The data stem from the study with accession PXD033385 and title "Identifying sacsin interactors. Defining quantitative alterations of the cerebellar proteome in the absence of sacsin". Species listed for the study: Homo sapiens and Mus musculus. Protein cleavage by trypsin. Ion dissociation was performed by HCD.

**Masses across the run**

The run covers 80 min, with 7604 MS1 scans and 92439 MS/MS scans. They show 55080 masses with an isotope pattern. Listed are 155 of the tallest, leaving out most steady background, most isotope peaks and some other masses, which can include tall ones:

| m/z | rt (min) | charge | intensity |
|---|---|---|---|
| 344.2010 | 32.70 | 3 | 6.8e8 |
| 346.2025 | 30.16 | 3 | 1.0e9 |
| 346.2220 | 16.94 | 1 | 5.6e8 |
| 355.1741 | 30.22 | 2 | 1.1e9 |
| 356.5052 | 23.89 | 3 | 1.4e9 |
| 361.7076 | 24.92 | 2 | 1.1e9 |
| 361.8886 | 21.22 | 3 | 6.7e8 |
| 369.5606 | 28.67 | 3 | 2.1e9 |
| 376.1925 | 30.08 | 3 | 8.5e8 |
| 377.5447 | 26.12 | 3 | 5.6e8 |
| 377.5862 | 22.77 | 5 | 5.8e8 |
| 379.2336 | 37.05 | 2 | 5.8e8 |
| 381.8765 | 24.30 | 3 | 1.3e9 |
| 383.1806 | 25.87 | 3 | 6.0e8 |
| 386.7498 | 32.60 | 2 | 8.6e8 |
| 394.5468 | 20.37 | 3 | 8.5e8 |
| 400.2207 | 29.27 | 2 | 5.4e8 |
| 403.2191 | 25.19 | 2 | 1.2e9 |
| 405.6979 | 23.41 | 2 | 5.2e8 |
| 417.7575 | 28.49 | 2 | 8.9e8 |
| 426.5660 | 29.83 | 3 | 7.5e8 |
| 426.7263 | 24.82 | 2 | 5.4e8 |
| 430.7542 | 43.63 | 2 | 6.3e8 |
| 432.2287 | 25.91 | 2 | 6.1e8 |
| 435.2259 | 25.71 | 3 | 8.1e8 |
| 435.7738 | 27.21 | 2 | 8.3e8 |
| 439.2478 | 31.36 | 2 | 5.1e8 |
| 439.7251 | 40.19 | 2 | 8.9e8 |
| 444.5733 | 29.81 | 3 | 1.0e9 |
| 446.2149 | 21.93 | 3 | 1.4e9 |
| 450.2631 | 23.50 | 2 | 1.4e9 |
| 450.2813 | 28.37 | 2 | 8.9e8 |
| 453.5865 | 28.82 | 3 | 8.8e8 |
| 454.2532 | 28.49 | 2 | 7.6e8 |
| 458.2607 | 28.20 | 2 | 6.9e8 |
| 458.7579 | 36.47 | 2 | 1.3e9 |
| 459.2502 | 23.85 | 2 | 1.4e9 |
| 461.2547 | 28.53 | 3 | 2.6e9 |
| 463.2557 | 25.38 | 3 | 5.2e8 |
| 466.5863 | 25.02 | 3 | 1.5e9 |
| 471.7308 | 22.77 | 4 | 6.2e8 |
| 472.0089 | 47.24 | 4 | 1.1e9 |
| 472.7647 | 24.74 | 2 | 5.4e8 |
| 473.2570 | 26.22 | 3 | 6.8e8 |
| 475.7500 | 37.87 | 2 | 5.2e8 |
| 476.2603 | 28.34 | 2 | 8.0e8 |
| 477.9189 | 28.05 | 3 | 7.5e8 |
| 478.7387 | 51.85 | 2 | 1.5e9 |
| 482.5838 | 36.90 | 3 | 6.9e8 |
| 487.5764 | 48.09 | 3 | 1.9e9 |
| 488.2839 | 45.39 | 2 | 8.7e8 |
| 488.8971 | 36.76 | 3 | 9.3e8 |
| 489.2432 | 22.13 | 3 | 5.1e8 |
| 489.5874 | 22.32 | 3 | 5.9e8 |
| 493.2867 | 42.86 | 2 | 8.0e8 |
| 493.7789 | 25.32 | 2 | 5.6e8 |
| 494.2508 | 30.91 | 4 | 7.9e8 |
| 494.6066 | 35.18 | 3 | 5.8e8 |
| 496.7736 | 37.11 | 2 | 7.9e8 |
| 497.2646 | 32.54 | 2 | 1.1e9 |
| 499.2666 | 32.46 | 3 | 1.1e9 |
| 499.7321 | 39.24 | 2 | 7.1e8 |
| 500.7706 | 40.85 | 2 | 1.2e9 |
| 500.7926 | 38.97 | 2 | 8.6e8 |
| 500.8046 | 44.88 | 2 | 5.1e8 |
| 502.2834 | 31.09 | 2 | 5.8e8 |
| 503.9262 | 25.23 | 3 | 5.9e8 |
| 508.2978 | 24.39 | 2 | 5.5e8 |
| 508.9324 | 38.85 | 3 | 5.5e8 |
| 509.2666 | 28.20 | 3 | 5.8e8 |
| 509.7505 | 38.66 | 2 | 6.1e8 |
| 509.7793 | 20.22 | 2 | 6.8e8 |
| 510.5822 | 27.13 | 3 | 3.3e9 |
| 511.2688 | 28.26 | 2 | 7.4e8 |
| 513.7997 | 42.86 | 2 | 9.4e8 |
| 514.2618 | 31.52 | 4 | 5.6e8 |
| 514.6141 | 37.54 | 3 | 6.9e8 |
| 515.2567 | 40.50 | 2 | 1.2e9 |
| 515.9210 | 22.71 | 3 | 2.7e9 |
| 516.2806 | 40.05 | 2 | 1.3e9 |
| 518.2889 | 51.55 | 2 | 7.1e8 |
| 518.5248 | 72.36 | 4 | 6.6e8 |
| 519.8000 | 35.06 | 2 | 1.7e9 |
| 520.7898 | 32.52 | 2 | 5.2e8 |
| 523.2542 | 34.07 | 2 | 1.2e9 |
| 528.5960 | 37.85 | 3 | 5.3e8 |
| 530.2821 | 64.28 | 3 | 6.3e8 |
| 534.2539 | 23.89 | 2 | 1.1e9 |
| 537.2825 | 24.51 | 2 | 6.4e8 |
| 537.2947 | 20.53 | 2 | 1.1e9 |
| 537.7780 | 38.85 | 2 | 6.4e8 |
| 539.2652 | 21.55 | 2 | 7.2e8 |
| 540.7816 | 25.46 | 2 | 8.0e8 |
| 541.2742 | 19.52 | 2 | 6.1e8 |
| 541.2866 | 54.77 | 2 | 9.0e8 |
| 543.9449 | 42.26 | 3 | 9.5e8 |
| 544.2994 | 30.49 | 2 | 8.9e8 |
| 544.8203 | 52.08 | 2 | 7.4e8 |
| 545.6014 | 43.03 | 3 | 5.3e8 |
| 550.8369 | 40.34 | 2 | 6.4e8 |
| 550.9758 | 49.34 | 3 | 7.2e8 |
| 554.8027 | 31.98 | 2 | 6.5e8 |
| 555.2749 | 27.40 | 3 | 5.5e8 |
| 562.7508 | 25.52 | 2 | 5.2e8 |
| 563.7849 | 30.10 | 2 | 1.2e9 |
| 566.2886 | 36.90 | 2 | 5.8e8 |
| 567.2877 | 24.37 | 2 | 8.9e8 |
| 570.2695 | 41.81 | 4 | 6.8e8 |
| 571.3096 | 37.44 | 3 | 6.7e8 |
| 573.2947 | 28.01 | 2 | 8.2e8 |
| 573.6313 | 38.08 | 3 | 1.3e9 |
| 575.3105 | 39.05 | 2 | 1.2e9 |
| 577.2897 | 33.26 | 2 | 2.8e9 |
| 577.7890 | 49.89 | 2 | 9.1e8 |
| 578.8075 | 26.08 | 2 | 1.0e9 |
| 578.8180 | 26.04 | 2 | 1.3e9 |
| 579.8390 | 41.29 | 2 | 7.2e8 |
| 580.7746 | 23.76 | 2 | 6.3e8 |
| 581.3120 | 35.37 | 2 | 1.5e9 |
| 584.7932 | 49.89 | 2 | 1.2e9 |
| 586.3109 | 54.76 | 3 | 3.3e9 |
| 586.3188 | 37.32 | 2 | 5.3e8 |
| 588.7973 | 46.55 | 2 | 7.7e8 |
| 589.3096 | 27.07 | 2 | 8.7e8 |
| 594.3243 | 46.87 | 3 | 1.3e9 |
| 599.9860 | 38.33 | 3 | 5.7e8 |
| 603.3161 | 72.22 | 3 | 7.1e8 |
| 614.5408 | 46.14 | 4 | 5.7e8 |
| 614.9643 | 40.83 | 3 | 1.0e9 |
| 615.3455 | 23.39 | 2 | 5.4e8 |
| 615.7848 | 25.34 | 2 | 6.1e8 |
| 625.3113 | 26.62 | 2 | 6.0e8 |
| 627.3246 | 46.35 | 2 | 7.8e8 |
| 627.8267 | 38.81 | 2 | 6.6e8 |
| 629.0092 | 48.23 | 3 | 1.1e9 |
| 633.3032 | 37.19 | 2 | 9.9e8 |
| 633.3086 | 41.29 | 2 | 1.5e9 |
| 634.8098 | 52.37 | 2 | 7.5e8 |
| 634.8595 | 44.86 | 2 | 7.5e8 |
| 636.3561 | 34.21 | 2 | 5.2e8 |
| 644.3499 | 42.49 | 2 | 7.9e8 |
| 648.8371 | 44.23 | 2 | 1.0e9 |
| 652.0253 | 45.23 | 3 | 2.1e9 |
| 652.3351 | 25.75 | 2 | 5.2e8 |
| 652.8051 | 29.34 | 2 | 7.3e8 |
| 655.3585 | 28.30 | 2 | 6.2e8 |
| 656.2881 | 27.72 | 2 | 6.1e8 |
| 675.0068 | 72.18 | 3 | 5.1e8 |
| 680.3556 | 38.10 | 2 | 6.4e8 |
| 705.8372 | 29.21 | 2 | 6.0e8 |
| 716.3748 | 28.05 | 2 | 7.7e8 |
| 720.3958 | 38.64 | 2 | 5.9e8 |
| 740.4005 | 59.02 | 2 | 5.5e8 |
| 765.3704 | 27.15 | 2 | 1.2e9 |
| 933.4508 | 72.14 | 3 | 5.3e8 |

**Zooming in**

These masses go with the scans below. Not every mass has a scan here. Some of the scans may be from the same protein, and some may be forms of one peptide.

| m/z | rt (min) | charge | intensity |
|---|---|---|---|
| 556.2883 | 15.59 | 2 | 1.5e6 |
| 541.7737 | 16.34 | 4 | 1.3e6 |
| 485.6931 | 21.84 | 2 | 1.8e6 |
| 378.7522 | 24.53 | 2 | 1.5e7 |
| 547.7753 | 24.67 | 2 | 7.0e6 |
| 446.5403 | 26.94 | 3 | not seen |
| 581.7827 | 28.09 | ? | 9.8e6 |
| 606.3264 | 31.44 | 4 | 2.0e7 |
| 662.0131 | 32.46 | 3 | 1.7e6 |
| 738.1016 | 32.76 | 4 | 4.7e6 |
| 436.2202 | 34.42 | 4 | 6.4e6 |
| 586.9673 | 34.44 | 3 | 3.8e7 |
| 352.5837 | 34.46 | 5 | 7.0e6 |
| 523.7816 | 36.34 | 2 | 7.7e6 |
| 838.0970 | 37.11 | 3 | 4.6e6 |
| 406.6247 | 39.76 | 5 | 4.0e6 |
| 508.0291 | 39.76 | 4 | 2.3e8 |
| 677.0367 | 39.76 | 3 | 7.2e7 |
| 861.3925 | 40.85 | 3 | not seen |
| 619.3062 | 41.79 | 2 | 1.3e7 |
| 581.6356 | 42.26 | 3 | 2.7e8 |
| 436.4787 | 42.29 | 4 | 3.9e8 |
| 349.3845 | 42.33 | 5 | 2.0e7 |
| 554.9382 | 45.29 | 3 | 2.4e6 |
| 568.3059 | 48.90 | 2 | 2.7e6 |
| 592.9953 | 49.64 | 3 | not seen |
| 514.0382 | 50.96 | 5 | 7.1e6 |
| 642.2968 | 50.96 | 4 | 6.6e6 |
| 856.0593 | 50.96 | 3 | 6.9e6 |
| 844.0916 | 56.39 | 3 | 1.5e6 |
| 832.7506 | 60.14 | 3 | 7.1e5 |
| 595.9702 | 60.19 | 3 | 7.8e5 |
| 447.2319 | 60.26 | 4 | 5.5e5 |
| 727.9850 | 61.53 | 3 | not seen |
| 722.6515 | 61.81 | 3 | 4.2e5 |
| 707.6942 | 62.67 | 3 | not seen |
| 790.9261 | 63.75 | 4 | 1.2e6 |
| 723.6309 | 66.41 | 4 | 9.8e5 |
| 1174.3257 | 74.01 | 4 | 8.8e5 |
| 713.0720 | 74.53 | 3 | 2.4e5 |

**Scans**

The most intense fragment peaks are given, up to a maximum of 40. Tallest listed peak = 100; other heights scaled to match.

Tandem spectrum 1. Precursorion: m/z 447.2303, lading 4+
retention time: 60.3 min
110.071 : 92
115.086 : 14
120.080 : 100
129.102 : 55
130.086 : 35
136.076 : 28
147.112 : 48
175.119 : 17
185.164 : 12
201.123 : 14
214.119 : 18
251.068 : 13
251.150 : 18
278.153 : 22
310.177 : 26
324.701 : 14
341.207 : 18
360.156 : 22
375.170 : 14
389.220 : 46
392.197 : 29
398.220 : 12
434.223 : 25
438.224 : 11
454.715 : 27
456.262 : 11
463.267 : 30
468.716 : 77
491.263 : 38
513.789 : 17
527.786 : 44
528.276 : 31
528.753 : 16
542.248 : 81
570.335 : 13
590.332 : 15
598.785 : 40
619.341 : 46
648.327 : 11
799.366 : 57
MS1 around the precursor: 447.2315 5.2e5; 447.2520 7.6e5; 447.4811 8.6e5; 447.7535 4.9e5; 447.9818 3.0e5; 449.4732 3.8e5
Putative peptide: [Carbamyl]-FREWHHFLVVNMK [highly likely]
Protein: Phosphatidylethanolamine-binding protein 1 (Pebp1, P70296)
Fragment matches:
110.071,imm H
120.080,imm F
129.102,y1-H2O
130.086,y1-NH3
147.112,y1
214.119,internal VN
278.153,y2
375.170,y3-NH3
392.197,y3
398.220,internal HFL
468.716,b6^2+
491.263,y4
542.248,b7^2+
590.332,y5
598.785,b8^2+
648.327,b9^2+
799.366,b5

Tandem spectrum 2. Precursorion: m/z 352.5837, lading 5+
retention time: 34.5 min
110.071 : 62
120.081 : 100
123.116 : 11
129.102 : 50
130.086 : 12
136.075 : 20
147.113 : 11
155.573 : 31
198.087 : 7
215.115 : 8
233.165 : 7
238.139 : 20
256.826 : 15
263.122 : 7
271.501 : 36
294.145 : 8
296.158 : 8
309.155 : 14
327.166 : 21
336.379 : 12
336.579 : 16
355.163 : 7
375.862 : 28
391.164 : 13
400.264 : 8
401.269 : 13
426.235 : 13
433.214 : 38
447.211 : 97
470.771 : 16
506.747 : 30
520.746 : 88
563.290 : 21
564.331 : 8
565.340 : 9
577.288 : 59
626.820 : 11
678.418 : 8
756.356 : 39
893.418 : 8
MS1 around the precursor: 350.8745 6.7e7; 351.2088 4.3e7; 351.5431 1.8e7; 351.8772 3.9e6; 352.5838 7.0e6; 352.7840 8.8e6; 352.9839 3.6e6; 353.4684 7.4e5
Putative peptide: FREWHHFLVVNM[Oxidation]K [almost certain]
Protein: Phosphatidylethanolamine-binding protein 1 (Pebp1, P70296)
Fragment matches:
110.071,imm H
120.081,imm F
129.102,y1-H2O
130.086,y1-NH3
147.113,y1
294.145,y2
391.164,y3-NH3
433.214,b3
447.211,b6^2+
520.746,b7^2+
577.288,b8^2+
626.820,b9^2+
756.356,b5
893.418,b6

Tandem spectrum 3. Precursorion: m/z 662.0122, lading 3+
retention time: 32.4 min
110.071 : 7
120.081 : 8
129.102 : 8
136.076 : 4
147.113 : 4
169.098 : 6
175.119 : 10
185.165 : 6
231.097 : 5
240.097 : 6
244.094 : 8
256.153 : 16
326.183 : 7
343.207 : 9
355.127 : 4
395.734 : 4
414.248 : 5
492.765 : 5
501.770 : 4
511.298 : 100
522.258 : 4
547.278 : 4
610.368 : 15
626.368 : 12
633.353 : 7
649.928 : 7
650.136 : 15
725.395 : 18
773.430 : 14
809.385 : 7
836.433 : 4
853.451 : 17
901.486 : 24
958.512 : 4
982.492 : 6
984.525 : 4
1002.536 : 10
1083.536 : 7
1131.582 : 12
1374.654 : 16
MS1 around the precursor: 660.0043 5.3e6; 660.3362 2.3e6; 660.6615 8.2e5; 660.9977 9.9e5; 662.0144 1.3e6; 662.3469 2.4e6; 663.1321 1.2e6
Putative peptide: VLREQFQTEQDVPAPAR [almost certain]
Protein: E3 ubiquitin-protein ligase RNF170 (Rnf170, Q8CBG9)
Fragment matches:
120.081,imm F
169.098,internal PA
175.119,y1
185.165,a2
231.097,internal TE
244.094,internal QD
256.153,y5^2+
326.183,y3-NH3
343.207,y3
414.248,y4
492.765,b8-H2O^2+
501.770,b8^2+
511.298,y5
610.368,y6
626.368,b5
725.395,y7
773.430,b6
836.433,y8-NH3
853.451,y8
901.486,b7
982.492,y9
984.525,b8-H2O
1002.536,b8
1083.536,y10
1131.582,b9
1374.654,b11

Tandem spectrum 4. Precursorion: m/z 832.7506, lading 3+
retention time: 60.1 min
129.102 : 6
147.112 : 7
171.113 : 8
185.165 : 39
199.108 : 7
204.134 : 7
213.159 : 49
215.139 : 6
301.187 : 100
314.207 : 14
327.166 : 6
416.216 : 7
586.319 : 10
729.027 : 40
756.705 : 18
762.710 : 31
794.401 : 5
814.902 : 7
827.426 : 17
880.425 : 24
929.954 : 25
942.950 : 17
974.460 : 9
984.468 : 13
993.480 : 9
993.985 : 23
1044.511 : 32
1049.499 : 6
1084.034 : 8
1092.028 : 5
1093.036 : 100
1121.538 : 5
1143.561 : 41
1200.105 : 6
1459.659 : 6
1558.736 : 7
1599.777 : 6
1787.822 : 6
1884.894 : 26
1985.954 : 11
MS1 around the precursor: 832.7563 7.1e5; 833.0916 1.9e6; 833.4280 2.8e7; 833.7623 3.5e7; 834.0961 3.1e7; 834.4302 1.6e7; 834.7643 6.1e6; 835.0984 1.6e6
Putative peptide: VLTP[Oxidation]T[Dehydrated]QVMNRPSSISWDGLDPGK [about even]
Protein: Phosphatidylethanolamine-binding protein 1 (Pebp1, P70296), if the peptide is right
Fragment matches:
129.102,y1-H2O
147.112,y1
171.113,internal GL
185.165,a2
204.134,y2
213.159,b2
215.139,internal LT
301.187,y3
314.207,b3
416.216,y4
586.319,y6
814.902,y15^2+
880.425,y16^2+
929.954,y17^2+
974.460,y9
993.985,y18^2+
1092.028,y20^2+

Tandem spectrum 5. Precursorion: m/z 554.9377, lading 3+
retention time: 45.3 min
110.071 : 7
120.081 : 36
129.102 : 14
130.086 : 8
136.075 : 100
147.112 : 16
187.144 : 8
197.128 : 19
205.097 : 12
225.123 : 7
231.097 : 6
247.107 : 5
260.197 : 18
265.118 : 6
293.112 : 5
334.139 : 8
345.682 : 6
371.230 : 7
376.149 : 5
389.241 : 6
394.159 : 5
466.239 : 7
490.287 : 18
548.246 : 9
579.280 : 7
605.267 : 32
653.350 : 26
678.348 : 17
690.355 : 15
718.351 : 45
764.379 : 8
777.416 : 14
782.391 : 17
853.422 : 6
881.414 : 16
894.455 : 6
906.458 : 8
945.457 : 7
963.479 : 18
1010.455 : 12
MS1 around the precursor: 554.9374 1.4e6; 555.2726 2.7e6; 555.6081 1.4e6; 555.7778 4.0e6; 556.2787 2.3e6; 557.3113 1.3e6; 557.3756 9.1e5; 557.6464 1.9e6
Putative peptide: EC[Carbamidomethyl]GKFFMDSSTLIK [less likely]
Fragment matches:
120.081,imm F
129.102,y1-H2O
130.086,y1-NH3
147.112,y1
187.144,y3^2+
260.197,y2
678.348,y12-H2O^2+
894.455,y8

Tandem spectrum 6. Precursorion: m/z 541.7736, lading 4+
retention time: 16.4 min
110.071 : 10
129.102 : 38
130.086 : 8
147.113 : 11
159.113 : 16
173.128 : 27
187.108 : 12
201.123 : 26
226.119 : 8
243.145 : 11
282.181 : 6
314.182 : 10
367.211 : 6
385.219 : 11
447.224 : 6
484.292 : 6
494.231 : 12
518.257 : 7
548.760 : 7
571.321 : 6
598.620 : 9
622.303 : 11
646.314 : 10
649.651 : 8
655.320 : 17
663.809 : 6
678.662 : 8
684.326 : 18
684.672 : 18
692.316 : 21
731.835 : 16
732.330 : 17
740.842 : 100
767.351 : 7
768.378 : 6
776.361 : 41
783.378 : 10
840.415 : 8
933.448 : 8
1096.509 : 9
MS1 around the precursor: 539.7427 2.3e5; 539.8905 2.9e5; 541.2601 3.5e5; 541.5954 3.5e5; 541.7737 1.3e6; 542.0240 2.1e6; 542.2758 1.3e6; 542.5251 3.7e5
Putative peptide: LSVANKAPGTEGQQHQANGEK [almost certain]
Protein: Protein lifeguard 2 (Faim2, Q8K097)
Fragment matches:
110.071,imm H
129.102,y1-H2O
130.086,y1-NH3
147.113,y1
159.113,internal SV-CO
173.128,a2
187.108,internal SV
201.123,b2
226.119,internal APG
243.145,internal NK
282.181,b3-H2O
314.182,internal ANK
385.219,internal ANKA
447.224,y4
494.231,y14^3+
518.257,y5
548.760,y10^2+
598.620,y17^3+
622.303,y18^3+
646.314,y6
655.320,y19^3+
663.809,y12^2+
684.326,y20^3+
692.316,y13^2+
731.835,y14-H2O^2+
732.330,y14-NH3^2+
740.842,y14^2+
767.351,y15-H2O^2+
776.361,y15^2+
783.378,y7
840.415,y16^2+
1096.509,y10

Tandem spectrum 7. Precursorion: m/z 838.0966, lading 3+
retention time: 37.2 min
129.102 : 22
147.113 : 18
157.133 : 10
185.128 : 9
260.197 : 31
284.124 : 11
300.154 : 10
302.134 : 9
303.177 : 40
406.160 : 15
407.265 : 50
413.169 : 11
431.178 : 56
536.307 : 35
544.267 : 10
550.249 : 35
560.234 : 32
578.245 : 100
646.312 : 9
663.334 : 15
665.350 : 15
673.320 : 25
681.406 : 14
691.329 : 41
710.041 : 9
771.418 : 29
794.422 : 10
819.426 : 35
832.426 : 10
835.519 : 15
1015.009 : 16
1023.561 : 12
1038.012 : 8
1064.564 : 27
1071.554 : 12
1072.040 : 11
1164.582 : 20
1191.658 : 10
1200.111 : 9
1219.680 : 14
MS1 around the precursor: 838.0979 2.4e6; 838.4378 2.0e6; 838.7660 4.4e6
Putative peptide: LADALQELRAQHEDQVEQYKK [highly likely]
Protein: Prelamin-A/C (Lmna, P48678)
Fragment matches:
129.102,y1-H2O
147.113,y1
157.133,a2
185.128,b2
300.154,b3
665.350,b12-NH3^2+
832.426,parent-NH3^3+
1015.009,y16^2+
1038.012,b18^2+
1064.564,b10-NH3
1071.554,y17^2+
1164.582,y19^2+
1191.658,b11-H2O
1200.111,y20^2+

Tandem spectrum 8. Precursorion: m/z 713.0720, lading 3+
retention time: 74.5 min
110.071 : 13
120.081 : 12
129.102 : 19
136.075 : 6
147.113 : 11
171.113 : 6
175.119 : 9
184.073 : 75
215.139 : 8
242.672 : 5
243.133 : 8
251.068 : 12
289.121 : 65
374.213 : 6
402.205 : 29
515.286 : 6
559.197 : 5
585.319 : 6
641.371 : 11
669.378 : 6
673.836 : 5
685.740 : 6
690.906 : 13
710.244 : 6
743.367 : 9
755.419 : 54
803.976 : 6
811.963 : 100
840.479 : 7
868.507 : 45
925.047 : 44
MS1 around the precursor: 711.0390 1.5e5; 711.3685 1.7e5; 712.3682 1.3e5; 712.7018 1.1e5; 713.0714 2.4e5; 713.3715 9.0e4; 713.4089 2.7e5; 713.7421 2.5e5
Putative peptide: [Formyl]-LM[Oxidation]LLLEVISGERLPKPER [less likely]
Protein: Alpha-actinin-4 (Actn4, P57780), if the peptide is right
Fragment matches:
175.119,y1
215.139,internal LE-CO
243.133,internal LE
289.121,b2
374.213,a3
402.205,b3
515.286,b4
641.371,y11^2+
690.906,y12^2+
755.419,y13^2+
811.963,y14^2+
868.507,y15^2+
925.047,y16^2+

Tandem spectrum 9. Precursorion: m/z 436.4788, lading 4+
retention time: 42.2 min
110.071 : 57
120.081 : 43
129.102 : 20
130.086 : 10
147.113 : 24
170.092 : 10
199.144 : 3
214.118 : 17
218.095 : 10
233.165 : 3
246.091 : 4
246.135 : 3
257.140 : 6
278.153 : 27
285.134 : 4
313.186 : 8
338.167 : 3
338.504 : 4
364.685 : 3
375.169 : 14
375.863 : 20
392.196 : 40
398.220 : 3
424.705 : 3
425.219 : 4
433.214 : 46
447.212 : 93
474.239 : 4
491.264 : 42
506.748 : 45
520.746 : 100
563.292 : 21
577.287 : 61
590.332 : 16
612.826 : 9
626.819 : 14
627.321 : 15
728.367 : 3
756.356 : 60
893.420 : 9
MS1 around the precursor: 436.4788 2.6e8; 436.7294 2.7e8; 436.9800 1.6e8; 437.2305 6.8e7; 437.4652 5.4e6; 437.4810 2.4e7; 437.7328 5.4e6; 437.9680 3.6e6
Relative to scan 2, the neutral mass is about 16.00 Da lighter. Shared peaks include that scan's b3, b5, b6, b6^2+, b7^2+, b8^2+, b9^2+ and y1. Moved by the same mass: scan 2's y2 to 278.153.
Putative peptide: FREWHHFLVVNMK [almost certain]
Protein: Phosphatidylethanolamine-binding protein 1 (Pebp1, P70296)
Fragment matches:
110.071,imm H
120.081,imm F
129.102,y1-H2O
130.086,y1-NH3
147.113,y1
199.144,internal VV
214.118,internal VN
218.095,internal NM-CO
246.091,internal NM
246.135,y4^2+
257.140,internal HF-CO
278.153,y2
285.134,internal HF
313.186,internal VVN
375.169,y3-NH3
392.196,y3
398.220,internal HFL
433.214,b3
447.212,b6^2+
474.239,y4-NH3
491.264,y4
520.746,b7^2+
577.287,b8^2+
590.332,y5
626.819,b9^2+
627.321,b9^2+ iso1
756.356,b5
893.420,b6

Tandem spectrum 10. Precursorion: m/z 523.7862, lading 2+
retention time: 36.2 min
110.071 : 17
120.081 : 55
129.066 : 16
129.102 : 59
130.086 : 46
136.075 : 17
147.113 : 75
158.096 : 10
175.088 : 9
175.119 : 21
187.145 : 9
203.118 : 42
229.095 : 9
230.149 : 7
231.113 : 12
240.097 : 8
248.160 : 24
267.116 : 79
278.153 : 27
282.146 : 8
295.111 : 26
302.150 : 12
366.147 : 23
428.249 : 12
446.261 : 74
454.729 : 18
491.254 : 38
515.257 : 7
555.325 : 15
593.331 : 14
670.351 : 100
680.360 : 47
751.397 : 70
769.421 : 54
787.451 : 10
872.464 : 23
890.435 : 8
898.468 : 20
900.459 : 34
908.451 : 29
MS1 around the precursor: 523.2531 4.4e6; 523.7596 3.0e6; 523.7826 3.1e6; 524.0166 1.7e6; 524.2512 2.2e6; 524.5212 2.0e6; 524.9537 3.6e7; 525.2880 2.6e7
Putative peptide: RGIIDDVMK [almost certain]
Protein: Centrosomal protein of 76 kDa (Cep76, Q0VEJ0)
Fragment matches:
129.102,y1-H2O
130.086,y1-NH3
147.113,y1
278.153,y2
555.325,b5
670.351,b6
769.421,b7
872.464,a8
900.459,b8
Probably mixed in: M[Oxidation]FASFPTTK/2 at m/z 523.25, with y2 248.160, b2 295.111, b3 366.147, y4 446.261, y5 593.331, y6 680.360, y7 751.397, y8 898.468

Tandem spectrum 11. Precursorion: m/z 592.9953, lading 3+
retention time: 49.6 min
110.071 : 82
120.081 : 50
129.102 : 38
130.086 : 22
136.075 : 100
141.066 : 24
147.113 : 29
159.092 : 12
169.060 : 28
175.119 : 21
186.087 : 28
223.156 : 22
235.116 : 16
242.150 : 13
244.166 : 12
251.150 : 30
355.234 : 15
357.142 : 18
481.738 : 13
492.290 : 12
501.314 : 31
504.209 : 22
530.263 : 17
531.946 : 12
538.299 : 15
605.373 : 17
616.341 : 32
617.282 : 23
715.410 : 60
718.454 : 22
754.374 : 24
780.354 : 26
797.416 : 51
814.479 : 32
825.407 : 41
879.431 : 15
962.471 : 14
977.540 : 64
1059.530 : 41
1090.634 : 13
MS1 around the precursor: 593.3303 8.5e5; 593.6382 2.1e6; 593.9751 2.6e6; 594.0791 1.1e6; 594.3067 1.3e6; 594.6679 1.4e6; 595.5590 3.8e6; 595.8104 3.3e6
Putative peptide: HLQLLLPHATDIYSR [almost certain]
Protein: Probable E3 ubiquitin-protein ligase HERC1 (HERC1, Q15751, Homo sapiens)
Fragment matches:
110.071,imm H
136.075,imm Y
175.119,y1
223.156,a2
242.150,internal LQ
251.150,b2
355.234,internal LQL
481.738,y8^2+
492.290,b4
530.263,y9^2+
538.299,y4
605.373,b5
718.454,b6
754.374,y6
825.407,y7
962.471,y8
1059.530,y9
Probably mixed in: ANPGSDFIYVVDTRPK/3 at m/z 593.64, with y1 147.113, b2 186.087, y2 244.166, y4 501.314, y5 616.341, y6 715.410, y7 814.479, y8 977.540

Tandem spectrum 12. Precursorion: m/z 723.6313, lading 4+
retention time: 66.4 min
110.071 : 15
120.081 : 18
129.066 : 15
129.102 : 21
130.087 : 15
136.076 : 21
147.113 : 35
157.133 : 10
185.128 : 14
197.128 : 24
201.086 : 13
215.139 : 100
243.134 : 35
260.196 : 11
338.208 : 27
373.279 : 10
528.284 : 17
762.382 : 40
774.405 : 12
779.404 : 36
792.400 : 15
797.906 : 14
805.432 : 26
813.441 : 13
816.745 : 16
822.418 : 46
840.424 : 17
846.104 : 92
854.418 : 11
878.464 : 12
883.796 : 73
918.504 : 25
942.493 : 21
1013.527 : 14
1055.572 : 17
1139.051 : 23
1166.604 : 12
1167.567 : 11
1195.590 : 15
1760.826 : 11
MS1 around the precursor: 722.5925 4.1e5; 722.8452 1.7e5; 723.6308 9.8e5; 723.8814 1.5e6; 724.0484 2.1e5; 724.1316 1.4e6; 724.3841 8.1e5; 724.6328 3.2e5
Putative peptide: EILAETIREELAPDQQHLSTEDLIK [almost certain]
Protein: Centrosomal protein of 76 kDa (Cep76, Q0VEJ0)
Fragment matches:
110.071,imm H
129.102,y1-H2O
130.087,y1-NH3
147.113,y1
157.133,internal LA-CO
185.128,internal LA
201.086,internal AE
215.139,a2
243.134,b2
260.196,y2
338.208,b3-H2O
373.279,y3
528.284,b9^2+
762.382,y13^2+
779.404,y20^3+
797.906,y14^2+
805.432,y7
822.418,y21^3+
840.424,b22^3+
846.104,y22^3+
883.796,y23^3+
918.504,y8
1055.572,b9
1166.604,b10-H2O
1167.567,b10-NH3

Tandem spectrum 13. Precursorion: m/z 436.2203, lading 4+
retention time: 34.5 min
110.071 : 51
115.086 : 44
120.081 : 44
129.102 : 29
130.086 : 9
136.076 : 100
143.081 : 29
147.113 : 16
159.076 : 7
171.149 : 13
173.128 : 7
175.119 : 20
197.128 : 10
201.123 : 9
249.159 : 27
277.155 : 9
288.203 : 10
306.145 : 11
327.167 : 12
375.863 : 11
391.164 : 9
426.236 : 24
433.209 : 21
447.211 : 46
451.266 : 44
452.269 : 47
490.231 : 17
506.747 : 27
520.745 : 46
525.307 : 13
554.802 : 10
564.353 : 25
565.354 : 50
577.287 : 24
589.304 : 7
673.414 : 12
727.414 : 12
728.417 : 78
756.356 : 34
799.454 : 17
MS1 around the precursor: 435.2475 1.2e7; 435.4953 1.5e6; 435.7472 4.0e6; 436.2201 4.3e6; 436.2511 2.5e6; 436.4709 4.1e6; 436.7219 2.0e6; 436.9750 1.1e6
Compared with scan 2, this peptide measures about 17.03 Da lighter. Shared peaks include scan 2's b5, b6^2+, b7^2+, b8^2+ and y1.
Putative peptide: FREWHHFLVVN[Ammonia-loss]M[Oxidation]K [more likely than not]
Protein: Phosphatidylethanolamine-binding protein 1 (Pebp1, P70296), if the peptide is right
Fragment matches:
110.071,imm H
120.081,imm F
129.102,y1-H2O
130.086,y1-NH3
147.113,y1
327.167,y3-CH4SO
391.164,y3
426.236,y4-CH4SO
447.211,b6^2+
490.231,y4
520.745,b7^2+
577.287,b8^2+
589.304,y5
756.356,b5

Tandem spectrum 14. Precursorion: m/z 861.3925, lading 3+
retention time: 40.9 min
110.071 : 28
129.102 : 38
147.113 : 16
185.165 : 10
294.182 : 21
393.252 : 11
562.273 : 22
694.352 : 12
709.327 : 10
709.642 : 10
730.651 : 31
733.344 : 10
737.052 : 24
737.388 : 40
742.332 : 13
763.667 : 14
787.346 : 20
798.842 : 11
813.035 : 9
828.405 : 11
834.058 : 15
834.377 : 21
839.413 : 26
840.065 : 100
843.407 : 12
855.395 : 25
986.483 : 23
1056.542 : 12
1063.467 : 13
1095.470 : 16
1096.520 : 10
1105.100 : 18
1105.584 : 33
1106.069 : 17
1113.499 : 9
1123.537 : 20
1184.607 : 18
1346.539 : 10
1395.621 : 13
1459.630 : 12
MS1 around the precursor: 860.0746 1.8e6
Putative peptide: DRWNNTPM[Oxidation]DEALHFGHHDVFK [highly likely]
Protein: Glutaminase kidney isoform, mitochondrial (Gls, D3Z7P3)
Fragment matches:
110.071,imm H
129.102,y1-H2O
147.113,y1
294.182,y2
393.252,y3
562.273,y9^2+
787.346,b6
798.842,b13^2+
839.413,y7
855.395,parent-H2O^3+
986.483,y8
1095.470,b18^2+
1123.537,y9
1346.539,b11
1395.621,b12-CH4SO
1459.630,b12

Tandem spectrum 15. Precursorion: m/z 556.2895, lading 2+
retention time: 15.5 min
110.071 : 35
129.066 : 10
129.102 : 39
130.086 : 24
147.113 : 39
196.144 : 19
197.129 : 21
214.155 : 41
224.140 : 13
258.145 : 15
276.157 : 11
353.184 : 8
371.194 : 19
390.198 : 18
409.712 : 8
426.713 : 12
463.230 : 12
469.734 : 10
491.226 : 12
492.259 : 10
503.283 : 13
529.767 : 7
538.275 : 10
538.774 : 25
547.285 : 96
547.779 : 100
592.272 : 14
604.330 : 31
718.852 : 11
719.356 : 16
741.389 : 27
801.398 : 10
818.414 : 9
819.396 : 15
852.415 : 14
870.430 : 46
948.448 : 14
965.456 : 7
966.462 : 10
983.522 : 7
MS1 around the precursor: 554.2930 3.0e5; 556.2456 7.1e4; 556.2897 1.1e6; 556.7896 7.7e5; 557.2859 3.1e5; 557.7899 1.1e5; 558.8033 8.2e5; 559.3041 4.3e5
Putative peptide: QIEHTLNEK [almost certain]
Protein: cAMP-dependent protein kinase catalytic subunit alpha (Prkaca, P05132) (or a close relative)
Fragment matches:
110.071,imm H
129.102,y1-H2O
130.086,y1-NH3
147.113,y1
214.155,a2
224.140,b2-H2O
258.145,y2-H2O
276.157,y2
353.184,b3-H2O
371.194,b3
390.198,y3
409.712,b7-H2O^2+
426.713,y7-H2O^2+
491.226,b4-NH3
492.259,y8^2+
503.283,y4
547.285,parent-H2O^2+
547.779,parent-NH3^2+
592.272,b5-NH3
604.330,y5
741.389,y6
818.414,b7-H2O
819.396,b7-NH3
852.415,y7-H2O
870.430,y7
948.448,b8-NH3
983.522,y8

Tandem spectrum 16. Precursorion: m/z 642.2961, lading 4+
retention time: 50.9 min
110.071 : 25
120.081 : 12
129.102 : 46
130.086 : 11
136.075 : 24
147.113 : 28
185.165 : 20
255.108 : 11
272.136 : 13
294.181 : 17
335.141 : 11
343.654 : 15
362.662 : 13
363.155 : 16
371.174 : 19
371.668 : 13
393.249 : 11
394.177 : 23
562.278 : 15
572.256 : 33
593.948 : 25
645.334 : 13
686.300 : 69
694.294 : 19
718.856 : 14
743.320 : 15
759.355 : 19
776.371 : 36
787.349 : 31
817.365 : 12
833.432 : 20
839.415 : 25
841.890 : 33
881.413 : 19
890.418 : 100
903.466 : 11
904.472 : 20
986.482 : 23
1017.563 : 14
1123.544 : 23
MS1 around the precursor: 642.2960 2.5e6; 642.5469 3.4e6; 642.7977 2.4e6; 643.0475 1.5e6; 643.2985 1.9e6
Compared with scan 14, the neutral mass is about 16.00 Da lighter. The peaks in common include scan 14's b6, y1, y2, y3, y7, y8, y9 and y9^2+.
Putative peptide: DRWNNTPMDEALHFGHHDVFK [almost certain]
Protein: Glutaminase kidney isoform, mitochondrial (Gls, D3Z7P3)
Fragment matches:
110.071,imm H
120.081,imm F
129.102,y1-H2O
130.086,y1-NH3
147.113,y1
255.108,b2-NH3
272.136,b2
294.181,y2
335.141,b5-NH3^2+
343.654,b5^2+
393.249,y3
394.177,b6^2+
562.278,y9^2+
572.256,b4
593.948,y15^3+
645.334,y5
686.300,b5
718.856,y12^2+
759.355,a6
776.371,y13^2+
787.349,b6
839.415,y7
841.890,y14^2+
881.413,y15-H2O^2+
890.418,y15^2+
986.482,y8
1123.544,y9

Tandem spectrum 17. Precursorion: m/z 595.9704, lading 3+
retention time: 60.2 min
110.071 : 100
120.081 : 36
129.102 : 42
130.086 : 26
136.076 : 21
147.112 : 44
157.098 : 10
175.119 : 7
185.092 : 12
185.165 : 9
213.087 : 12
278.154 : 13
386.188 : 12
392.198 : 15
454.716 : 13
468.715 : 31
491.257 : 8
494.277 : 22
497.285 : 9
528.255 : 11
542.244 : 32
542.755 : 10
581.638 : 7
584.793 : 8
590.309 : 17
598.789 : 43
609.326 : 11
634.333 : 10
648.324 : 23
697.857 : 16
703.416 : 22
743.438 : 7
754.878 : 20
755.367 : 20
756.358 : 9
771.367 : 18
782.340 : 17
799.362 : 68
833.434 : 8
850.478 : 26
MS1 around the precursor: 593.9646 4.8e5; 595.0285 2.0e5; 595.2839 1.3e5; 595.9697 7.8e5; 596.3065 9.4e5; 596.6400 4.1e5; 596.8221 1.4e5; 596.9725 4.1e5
The same neutral mass as scan 1, in a different charge state and at about the same time. Recurring here: scan 1's b6^2+, b7^2+, b8^2+, b9^2+, y1, y2, y3 and y4.
Putative peptide: [Carbamyl]-FREWHHFLVVNMK [more likely than not]
Protein: Phosphatidylethanolamine-binding protein 1 (Pebp1, P70296), if the peptide is right
Fragment matches:
110.071,imm H
120.081,imm F
129.102,y1-H2O
130.086,y1-NH3
147.112,y1
278.154,y2
392.198,y3
468.715,b6^2+
491.257,y4
494.277,y8^2+
497.285,internal HFLV
542.244,b7^2+
598.789,b8^2+
648.324,b9^2+
697.857,b10^2+
703.416,y6
754.878,b11^2+
771.367,a5
782.340,b5-NH3
799.362,b5
850.478,y7

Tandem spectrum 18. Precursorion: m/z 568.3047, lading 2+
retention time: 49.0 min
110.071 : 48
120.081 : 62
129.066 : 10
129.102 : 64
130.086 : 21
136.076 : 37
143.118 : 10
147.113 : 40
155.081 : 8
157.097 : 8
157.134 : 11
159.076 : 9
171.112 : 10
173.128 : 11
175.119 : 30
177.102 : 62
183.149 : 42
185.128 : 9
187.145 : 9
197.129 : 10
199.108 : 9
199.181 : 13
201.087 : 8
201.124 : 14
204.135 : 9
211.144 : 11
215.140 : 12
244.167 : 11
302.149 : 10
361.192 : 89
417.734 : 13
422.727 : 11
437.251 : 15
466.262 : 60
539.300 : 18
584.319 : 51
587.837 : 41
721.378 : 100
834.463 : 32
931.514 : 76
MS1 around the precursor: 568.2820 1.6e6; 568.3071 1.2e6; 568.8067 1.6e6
Putative peptide: GFPIHFVYR [almost certain]
Protein: Centrosomal protein of 76 kDa (Cep76, Q0VEJ0)
Fragment matches:
110.071,imm H
120.081,imm F
136.076,imm Y
175.119,y1
177.102,a2
183.149,internal PI-CO
211.144,internal PI
302.149,b3
361.192,y5^2+
417.734,y6^2+
437.251,y3
466.262,y7^2+
584.319,y4
721.378,y5
834.463,y6
931.514,y7

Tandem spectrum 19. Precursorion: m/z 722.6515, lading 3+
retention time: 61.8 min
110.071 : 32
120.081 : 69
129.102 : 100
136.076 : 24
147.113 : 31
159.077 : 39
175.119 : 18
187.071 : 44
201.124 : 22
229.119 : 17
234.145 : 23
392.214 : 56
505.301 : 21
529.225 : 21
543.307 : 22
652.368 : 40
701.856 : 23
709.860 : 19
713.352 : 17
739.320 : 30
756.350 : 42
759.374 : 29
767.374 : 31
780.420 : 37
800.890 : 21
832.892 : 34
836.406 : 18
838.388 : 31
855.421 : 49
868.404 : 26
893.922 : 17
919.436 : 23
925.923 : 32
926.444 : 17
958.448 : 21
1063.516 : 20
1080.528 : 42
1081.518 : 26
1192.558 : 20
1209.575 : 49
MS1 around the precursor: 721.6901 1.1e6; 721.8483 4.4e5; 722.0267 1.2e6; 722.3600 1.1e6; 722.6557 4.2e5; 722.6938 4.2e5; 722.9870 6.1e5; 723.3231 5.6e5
Putative peptide: DAEDAM[Oxidation]DAMDGAVLDGRELR [about even]; alternatively DAEDAMDAM[Oxidation]DGAVLDGRELR [less likely]
Protein: Serine/arginine-rich splicing factor 2 (Srsf2, Q62093)
Fragment matches, taking the likeliest candidate:
159.077,a2
175.119,y1
187.071,b2
543.307,y10^2+
701.856,y13^2+
759.374,y14^2+
800.890,y15-CH4SO^2+
832.892,y15^2+
836.406,y16-CH4SO^2+
868.404,y16^2+
893.922,y17-CH4SO^2+
925.923,y17^2+
Probably mixed in: LGEDNINVVEGNEQFISASK/3 at m/z 721.69, with y1 147.113, y2 234.145, y4 392.214, y5 505.301, b5 529.225, y6 652.368, b7 756.350, y7 780.420, b8 855.421, y10 1080.528, y11 1209.575

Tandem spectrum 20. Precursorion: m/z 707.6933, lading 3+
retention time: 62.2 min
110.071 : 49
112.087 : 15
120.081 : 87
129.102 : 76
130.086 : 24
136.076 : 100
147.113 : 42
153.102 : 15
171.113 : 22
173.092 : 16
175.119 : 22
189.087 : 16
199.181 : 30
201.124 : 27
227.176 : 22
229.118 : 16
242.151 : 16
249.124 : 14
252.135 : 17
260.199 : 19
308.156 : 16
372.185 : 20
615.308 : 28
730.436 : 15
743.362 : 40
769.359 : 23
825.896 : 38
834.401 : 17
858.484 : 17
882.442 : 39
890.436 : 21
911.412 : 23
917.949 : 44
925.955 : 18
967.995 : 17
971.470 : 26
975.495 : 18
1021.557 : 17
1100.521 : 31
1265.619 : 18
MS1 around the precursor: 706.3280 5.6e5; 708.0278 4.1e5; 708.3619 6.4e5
Putative peptide: ARMQQQLDEYQELLDIK [almost certain]
Protein: Prelamin-A/C (Lmna, P48678)
Fragment matches:
112.087,imm R-NH3
129.102,y1-H2O
130.086,y1-NH3
136.076,imm Y
147.113,y1
260.199,y2
308.156,b5^2+
372.185,b6^2+
615.308,b5
730.436,y6
743.362,b6
858.484,y7
971.470,b8
1021.557,y8
1100.521,b9
1265.619,y10

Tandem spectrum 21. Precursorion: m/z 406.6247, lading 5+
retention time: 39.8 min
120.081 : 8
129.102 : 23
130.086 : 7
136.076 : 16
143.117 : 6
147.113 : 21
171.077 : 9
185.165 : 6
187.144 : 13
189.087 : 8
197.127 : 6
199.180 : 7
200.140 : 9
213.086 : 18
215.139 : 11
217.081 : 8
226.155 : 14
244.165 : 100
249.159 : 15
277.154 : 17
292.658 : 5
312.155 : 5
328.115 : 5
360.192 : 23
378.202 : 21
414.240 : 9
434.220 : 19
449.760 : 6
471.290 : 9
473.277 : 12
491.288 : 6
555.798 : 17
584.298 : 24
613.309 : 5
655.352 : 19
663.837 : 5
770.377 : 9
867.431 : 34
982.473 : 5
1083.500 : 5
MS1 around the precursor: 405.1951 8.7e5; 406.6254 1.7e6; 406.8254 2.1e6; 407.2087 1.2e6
Putative peptide: LYTLVLTDPDAPSRKDPK [almost certain]
Protein: Phosphatidylethanolamine-binding protein 1 (Pebp1, P70296)
Fragment matches:
129.102,y1-H2O
130.086,y1-NH3
136.076,imm Y
147.113,y1
187.144,internal TL-CO
189.087,internal TD-CO
197.127,internal TL-H2O
213.086,internal DP
215.139,internal TL
217.081,internal TD
226.155,y2-H2O
244.165,y2
249.159,a2
277.154,b2
328.115,internal DPD
360.192,b3-H2O
378.202,b3
414.240,y7^2+
449.760,y8^2+
473.277,b4-H2O
491.288,b4
555.798,y10^2+
613.309,y11^2+
663.837,y12^2+

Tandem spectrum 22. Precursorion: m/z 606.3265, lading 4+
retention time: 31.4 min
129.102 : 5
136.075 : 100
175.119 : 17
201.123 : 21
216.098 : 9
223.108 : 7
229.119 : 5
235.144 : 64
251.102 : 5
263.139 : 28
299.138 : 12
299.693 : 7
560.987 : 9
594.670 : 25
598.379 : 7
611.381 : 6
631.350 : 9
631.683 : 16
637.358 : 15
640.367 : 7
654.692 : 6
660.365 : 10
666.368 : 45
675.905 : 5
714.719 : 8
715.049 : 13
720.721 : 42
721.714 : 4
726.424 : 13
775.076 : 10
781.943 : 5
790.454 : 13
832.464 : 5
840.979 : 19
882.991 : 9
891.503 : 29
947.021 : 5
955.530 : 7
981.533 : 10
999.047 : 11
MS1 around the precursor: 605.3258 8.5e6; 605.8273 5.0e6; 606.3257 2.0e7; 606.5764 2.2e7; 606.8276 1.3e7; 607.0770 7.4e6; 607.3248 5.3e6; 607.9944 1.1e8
Putative peptide: VYYSQTTQTESRPLVAPGIRR [almost certain]
Protein: ATP-sensitive inward rectifier potassium channel 10 (Kcnj10, Q9JM63)
Fragment matches:
136.075,imm Y
175.119,y1
216.098,internal SQ
223.108,internal YS-CO
235.144,a2
251.102,internal YS
263.139,b2
299.693,y5^2+
560.987,y15^3+
594.670,y16^3+
598.379,y5
611.381,y11^2+
637.358,y17^3+
666.368,y18^3+
675.905,y12^2+
720.721,y19^3+
726.424,y13^2+
775.076,y20^3+
781.943,y14-NH3^2+
790.454,y14^2+
832.464,y15-NH3^2+
840.979,y15^2+
882.991,y16-NH3^2+
891.503,y16^2+
947.021,y17-NH3^2+
955.530,y17^2+
999.047,y18^2+

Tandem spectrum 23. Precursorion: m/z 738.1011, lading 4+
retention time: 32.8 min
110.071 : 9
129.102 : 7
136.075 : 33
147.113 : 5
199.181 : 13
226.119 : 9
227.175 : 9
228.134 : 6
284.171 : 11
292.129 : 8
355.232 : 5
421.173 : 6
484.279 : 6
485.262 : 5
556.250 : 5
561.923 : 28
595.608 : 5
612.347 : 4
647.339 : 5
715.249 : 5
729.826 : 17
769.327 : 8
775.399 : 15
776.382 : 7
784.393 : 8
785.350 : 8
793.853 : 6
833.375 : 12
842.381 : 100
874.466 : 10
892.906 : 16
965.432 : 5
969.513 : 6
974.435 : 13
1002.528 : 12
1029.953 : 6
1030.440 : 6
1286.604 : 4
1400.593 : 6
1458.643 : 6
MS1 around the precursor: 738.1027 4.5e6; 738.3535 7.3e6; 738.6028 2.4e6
Putative peptide: ILQEYQVQYTPQGDSDDGKGN[Deamidated]QTVHK [highly likely]
Protein: Glutaminase kidney isoform, mitochondrial (Gls, D3Z7P3)
Fragment matches:
110.071,imm H
129.102,y1-H2O
136.075,imm Y
147.113,y1
199.181,a2
226.119,internal PQ
227.175,b2
228.134,internal QV
284.171,y2
292.129,internal YQ
355.232,b3
421.173,internal QEY
484.279,b4
485.262,y9^2+
561.923,y16^3+
595.608,y17^3+
612.347,y5
647.339,b5
729.826,y14^2+
775.399,b6
784.393,y7
785.350,y15-NH3^2+
793.853,y15^2+
833.375,y16-H2O^2+
842.381,y16^2+
874.466,b7
892.906,y17^2+
965.432,y18-H2O^2+
969.513,y9
974.435,y18^2+
1002.528,b8
1029.953,y19-NH3^2+
1286.604,y12
1458.643,y14

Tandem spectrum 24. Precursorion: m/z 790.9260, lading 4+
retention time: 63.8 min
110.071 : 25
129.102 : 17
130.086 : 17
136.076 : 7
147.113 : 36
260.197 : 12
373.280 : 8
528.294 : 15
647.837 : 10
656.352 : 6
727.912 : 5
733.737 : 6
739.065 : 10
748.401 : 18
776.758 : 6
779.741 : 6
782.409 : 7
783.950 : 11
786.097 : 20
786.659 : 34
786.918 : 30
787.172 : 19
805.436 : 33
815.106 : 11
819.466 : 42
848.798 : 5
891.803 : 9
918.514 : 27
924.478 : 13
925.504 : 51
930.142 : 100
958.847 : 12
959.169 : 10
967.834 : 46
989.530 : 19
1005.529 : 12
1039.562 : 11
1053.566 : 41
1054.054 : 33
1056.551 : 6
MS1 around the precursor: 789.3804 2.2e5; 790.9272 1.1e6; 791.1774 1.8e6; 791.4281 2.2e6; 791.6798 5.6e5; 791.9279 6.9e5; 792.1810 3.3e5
Compared with scan 12, this peptide measures about 269.18 Da heavier. The peaks in common include that scan's y1, y2, y3, y7 and y8. Shifted by that mass, divided by the ion's charge: that scan's b22^3+ to 930.142 (b24^3+ here).
Putative peptide: IREILAETIREELAPDQQHLSTEDLIK [almost certain]
Protein: Centrosomal protein of 76 kDa (Cep76, Q0VEJ0)
Fragment matches:
110.071,imm H
129.102,y1-H2O
130.086,y1-NH3
147.113,y1
260.197,y2
373.280,y3
528.294,y9^2+
647.837,y11-NH3^2+
656.352,y11^2+
748.401,b19^3+
783.950,b13^2+
786.097,b20^3+
786.659,parent-NH3^4+
805.436,y7
815.106,b21^3+
819.466,b14^2+
848.798,b22^3+
891.803,b23^3+
918.514,y8
925.504,b16^2+
930.142,b24^3+
967.834,b25^3+
989.530,b17^2+
1005.529,b26^3+
1053.566,b18^2+

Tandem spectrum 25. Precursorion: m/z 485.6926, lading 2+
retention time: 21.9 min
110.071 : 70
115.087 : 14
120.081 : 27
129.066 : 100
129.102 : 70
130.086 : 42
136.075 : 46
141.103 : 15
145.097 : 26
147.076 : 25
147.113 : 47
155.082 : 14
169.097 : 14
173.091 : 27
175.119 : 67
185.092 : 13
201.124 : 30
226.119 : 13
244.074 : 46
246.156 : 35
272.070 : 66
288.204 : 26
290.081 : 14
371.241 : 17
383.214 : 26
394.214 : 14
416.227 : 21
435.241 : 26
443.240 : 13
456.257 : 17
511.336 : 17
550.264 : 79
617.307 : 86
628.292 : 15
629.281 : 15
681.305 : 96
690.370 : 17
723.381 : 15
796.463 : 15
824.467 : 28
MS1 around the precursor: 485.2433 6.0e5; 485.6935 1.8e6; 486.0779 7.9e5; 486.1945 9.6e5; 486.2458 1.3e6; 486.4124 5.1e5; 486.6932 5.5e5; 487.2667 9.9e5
Putative peptide: EC[Carbamidomethyl]MDM[Oxidation]LR [almost certain]
Protein: Glutaminase kidney isoform, mitochondrial (Gls, D3Z7P3)
Fragment matches:
175.119,y1
272.070,b2-H2O
288.204,y2
290.081,b2
371.241,y3-CH4SO
435.241,y3
550.264,y4
617.307,y5-CH4SO
681.305,y5

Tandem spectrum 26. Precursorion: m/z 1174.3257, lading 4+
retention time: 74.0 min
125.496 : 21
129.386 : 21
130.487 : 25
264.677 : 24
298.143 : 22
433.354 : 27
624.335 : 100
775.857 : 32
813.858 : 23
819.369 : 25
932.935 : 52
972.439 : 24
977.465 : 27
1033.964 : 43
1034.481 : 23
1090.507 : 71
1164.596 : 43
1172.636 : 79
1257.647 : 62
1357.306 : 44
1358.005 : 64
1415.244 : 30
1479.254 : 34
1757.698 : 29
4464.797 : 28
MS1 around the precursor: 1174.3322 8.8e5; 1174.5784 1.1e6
Putative peptide: not identified

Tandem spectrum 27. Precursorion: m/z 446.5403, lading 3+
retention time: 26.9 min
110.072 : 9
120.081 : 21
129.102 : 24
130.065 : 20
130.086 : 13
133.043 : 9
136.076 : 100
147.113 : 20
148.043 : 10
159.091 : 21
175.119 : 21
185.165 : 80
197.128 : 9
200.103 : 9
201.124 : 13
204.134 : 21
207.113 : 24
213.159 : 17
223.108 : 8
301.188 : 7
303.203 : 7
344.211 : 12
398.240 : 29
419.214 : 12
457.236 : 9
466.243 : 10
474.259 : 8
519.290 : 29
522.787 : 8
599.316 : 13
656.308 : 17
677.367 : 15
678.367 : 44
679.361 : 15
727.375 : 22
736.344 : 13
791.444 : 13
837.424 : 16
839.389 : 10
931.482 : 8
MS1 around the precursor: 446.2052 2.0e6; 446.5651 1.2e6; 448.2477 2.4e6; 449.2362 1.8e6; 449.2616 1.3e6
Putative peptide: AQNTWGC[Carbamidomethyl]GSSLR with an M+1 precursor [more likely than not]
Protein: Prelamin-A/C (Lmna, P48678), if the peptide is right
Fragment matches:
133.043,imm C(cam)
159.091,imm W
175.119,y1
200.103,b2
519.290,y5
736.344,y7

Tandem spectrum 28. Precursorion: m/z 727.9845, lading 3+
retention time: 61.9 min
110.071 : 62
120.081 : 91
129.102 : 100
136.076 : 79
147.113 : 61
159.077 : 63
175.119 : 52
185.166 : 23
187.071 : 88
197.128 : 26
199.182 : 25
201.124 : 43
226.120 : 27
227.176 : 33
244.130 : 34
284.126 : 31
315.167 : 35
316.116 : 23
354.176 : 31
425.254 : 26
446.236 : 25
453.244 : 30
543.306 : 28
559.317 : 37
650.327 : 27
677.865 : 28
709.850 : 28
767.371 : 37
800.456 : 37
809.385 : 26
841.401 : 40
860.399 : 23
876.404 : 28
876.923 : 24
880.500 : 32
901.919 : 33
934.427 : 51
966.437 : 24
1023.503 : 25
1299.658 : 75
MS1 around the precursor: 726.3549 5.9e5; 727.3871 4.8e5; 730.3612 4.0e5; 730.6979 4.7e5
Putative peptide: DAEDAM[Oxidation]DAM[Oxidation]DGAVLDGRELR [highly likely]
Protein: Serine/arginine-rich splicing factor 2 (Srsf2, Q62093)
Fragment matches:
159.077,a2
175.119,y1
187.071,b2
316.116,b3
543.306,y10^2+
709.850,y13^2+
767.371,y14^2+
876.404,y16^2+

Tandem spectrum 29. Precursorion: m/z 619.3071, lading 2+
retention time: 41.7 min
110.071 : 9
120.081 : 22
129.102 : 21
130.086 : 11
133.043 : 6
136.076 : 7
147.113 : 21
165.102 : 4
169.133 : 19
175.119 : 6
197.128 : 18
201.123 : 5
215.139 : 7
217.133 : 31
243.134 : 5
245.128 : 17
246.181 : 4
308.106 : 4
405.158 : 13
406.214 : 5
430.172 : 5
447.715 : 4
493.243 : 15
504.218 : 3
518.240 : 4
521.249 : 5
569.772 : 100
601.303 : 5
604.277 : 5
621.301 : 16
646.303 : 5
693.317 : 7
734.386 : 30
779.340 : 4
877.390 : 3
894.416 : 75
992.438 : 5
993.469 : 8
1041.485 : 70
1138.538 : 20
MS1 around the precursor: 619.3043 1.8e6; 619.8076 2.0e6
Putative peptide: VPFC[Carbamidomethyl]LQSC[Carbamidomethyl]VK [almost certain]
Protein: Glutaminase kidney isoform, mitochondrial (Gls, D3Z7P3)
Fragment matches:
120.081,imm F
129.102,y1-H2O
130.086,y1-NH3
133.043,imm C(cam)
147.113,y1
169.133,a2
197.128,b2
217.133,internal PF-CO
245.128,internal PF
246.181,y2
308.106,internal FC[Carbamidomethyl]
405.158,internal PFC[Carbamidomethyl]
406.214,y3
447.715,y7^2+
493.243,y4
518.240,internal PFC[Carbamidomethyl]L
521.249,y8^2+
569.772,y9^2+
604.277,y5-NH3
621.301,y5
646.303,internal PFC[Carbamidomethyl]LQ
734.386,y6
877.390,y7-NH3
894.416,y7
992.438,b8
1041.485,y8
1138.538,y9

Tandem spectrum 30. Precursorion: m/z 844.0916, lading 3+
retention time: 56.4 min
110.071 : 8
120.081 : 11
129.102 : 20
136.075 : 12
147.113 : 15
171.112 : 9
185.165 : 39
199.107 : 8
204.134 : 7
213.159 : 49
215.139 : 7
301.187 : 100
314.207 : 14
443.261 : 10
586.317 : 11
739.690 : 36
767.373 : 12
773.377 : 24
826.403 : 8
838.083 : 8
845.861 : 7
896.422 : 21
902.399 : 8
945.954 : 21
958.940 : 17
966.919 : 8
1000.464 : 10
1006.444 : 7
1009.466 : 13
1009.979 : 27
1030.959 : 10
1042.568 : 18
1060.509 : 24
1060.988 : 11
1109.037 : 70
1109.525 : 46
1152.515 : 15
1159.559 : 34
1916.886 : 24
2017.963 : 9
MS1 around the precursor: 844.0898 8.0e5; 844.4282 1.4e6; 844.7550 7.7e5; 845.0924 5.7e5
Putative peptide: VLTPTQVMNRPSSISW[Dioxidation]DGLDPGK [highly likely]
Protein: Phosphatidylethanolamine-binding protein 1 (Pebp1, P70296)
Fragment matches:
129.102,y1-H2O
147.113,y1
171.112,internal GL
185.165,a2
199.107,internal TP
204.134,y2
213.159,b2
215.139,internal LT
301.187,y3
314.207,b3
586.317,y6
739.690,y20^3+
773.377,y21^3+
838.083,parent-H2O^3+
896.422,y16^2+
902.399,y8-NH3
945.954,y17^2+
1006.444,y9
1009.979,y18^2+
1060.509,y19^2+
1109.037,y20^2+
1159.559,y21^2+

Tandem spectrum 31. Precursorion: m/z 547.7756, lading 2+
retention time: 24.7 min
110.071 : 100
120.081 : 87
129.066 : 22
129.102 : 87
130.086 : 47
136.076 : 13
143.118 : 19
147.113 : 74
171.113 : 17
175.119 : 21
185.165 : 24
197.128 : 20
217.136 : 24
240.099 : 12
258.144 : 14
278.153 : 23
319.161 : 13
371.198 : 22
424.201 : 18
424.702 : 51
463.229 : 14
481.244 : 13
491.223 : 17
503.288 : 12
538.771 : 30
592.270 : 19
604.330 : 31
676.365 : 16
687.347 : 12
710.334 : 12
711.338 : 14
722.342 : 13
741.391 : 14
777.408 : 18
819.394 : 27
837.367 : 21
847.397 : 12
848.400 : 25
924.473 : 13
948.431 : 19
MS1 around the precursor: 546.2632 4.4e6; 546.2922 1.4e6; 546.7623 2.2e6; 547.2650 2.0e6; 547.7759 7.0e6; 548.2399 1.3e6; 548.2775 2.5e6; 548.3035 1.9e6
Relative to scan 15, this peptide measures about 17.03 Da lighter. Shared peaks include that scan's y1, y4, y5 and y6.
Putative peptide: [Gln->pyro-Glu]-QIEHTLNEK [almost certain]
Protein: cAMP-dependent protein kinase catalytic subunit alpha (Prkaca, P05132) (or a close relative)
Fragment matches:
110.071,imm H
129.102,y1-H2O
130.086,y1-NH3
147.113,y1
197.128,a2
258.144,y2-H2O
371.198,y6^2+
463.229,a4
491.223,b4
503.288,y4
538.771,parent-H2O^2+
592.270,b5
604.330,y5
687.347,b6-H2O
741.391,y6
819.394,b7
948.431,b8

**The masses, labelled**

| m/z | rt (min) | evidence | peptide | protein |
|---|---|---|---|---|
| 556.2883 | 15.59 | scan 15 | QIEHTLNEK | Prkaca (or a close relative) |
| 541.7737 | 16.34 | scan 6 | LSVANKAPGTEGQQHQANGEK | Faim2 |
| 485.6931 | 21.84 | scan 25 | EC[Carbamidomethyl]MDM[Oxidation]LR | Gls |
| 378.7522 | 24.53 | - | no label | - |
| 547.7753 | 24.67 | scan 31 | [Gln->pyro-Glu]-QIEHTLNEK | Prkaca (or a close relative) |
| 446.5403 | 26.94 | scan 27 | AQNTWGC[Carbamidomethyl]GSSLR with an M+1 precursor (uncertain) | Lmna, if the peptide is right |
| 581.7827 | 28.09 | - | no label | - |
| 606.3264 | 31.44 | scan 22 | VYYSQTTQTESRPLVAPGIRR | Kcnj10 |
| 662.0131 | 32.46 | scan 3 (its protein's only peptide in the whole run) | VLREQFQTEQDVPAPAR | Rnf170 (rests on one peptide) |
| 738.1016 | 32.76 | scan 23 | ILQEYQVQYTPQGDSDDGKGN[Deamidated]QTVHK | Gls |
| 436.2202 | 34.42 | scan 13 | FREWHHFLVVN[Ammonia-loss]M[Oxidation]K (uncertain) | Pebp1, if the peptide is right |
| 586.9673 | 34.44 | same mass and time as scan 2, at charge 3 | FREWHHFLVVNM[Oxidation]K | Pebp1 |
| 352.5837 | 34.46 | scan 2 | FREWHHFLVVNM[Oxidation]K | Pebp1 |
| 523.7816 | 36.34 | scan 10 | RGIIDDVMK | Cep76 |
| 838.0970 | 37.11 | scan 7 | LADALQELRAQHEDQVEQYKK | Lmna |
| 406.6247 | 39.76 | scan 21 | LYTLVLTDPDAPSRKDPK | Pebp1 |
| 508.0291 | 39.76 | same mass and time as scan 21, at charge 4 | LYTLVLTDPDAPSRKDPK | Pebp1 |
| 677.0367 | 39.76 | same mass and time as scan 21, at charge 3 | LYTLVLTDPDAPSRKDPK | Pebp1 |
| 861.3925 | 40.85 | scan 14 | DRWNNTPM[Oxidation]DEALHFGHHDVFK | Gls |
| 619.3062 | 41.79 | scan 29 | VPFC[Carbamidomethyl]LQSC[Carbamidomethyl]VK | Gls |
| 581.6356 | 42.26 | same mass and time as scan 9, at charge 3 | FREWHHFLVVNMK | Pebp1 |
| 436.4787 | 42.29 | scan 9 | FREWHHFLVVNMK | Pebp1 |
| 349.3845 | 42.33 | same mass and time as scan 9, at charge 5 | FREWHHFLVVNMK | Pebp1 |
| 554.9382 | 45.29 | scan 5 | EC[Carbamidomethyl]GKFFMDSSTLIK (only a guess) | - |
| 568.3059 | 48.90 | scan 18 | GFPIHFVYR | Cep76 |
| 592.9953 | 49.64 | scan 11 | HLQLLLPHATDIYSR | HERC1 |
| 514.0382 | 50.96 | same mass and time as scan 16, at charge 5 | DRWNNTPMDEALHFGHHDVFK | Gls |
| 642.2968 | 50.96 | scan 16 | DRWNNTPMDEALHFGHHDVFK | Gls |
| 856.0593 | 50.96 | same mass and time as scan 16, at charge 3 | DRWNNTPMDEALHFGHHDVFK | Gls |
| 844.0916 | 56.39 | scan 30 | VLTPTQVMNRPSSISW[Dioxidation]DGLDPGK | Pebp1 |
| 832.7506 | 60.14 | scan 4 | VLTP[Oxidation]T[Dehydrated]QVMNRPSSISWDGLDPGK (only a guess) | Pebp1, if the peptide is right |
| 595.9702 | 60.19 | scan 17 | [Carbamyl]-FREWHHFLVVNMK (uncertain) | Pebp1, if the peptide is right |
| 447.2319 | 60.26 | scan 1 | [Carbamyl]-FREWHHFLVVNMK | Pebp1 |
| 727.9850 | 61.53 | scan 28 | DAEDAM[Oxidation]DAM[Oxidation]DGAVLDGRELR | Srsf2 |
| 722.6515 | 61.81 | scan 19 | DAEDAM[Oxidation]DAMDGAVLDGRELR (site uncertain) | Srsf2 |
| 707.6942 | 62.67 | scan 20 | ARMQQQLDEYQELLDIK | Lmna |
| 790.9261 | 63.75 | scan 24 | IREILAETIREELAPDQQHLSTEDLIK | Cep76 |
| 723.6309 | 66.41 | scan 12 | EILAETIREELAPDQQHLSTEDLIK | Cep76 |
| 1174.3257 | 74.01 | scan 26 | no label | - |
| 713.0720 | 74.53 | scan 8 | [Formyl]-LM[Oxidation]LLLEVISGERLPKPER (only a guess) | Actn4, if the peptide is right |

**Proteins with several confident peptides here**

- Scans 1, 2, 9, 21 and 30: 3 peptides of Phosphatidylethanolamine-binding protein 1 (Pebp1, P70296). These scans cover residues 40-93 of its 187 residues. Scans 4, 13 and 17 may belong here too.
- Scans 7 and 20: 2 peptides of Prelamin-A/C (Lmna, P48678). These scans cover residues 241-261 and 350-366 of its 665 residues. Scan 27 may belong here too.
- Scans 10, 12, 18 and 24: 4 peptides of Centrosomal protein of 76 kDa (Cep76, Q0VEJ0). These scans cover residues 28-54, 59-67 and 595-603 of its 659 residues.
- Scans 14, 16, 23, 25 and 29: 4 peptides of Glutaminase kidney isoform, mitochondrial (Gls, D3Z7P3). These scans cover residues 182-188, 285-294 and 622-668 of its 674 residues.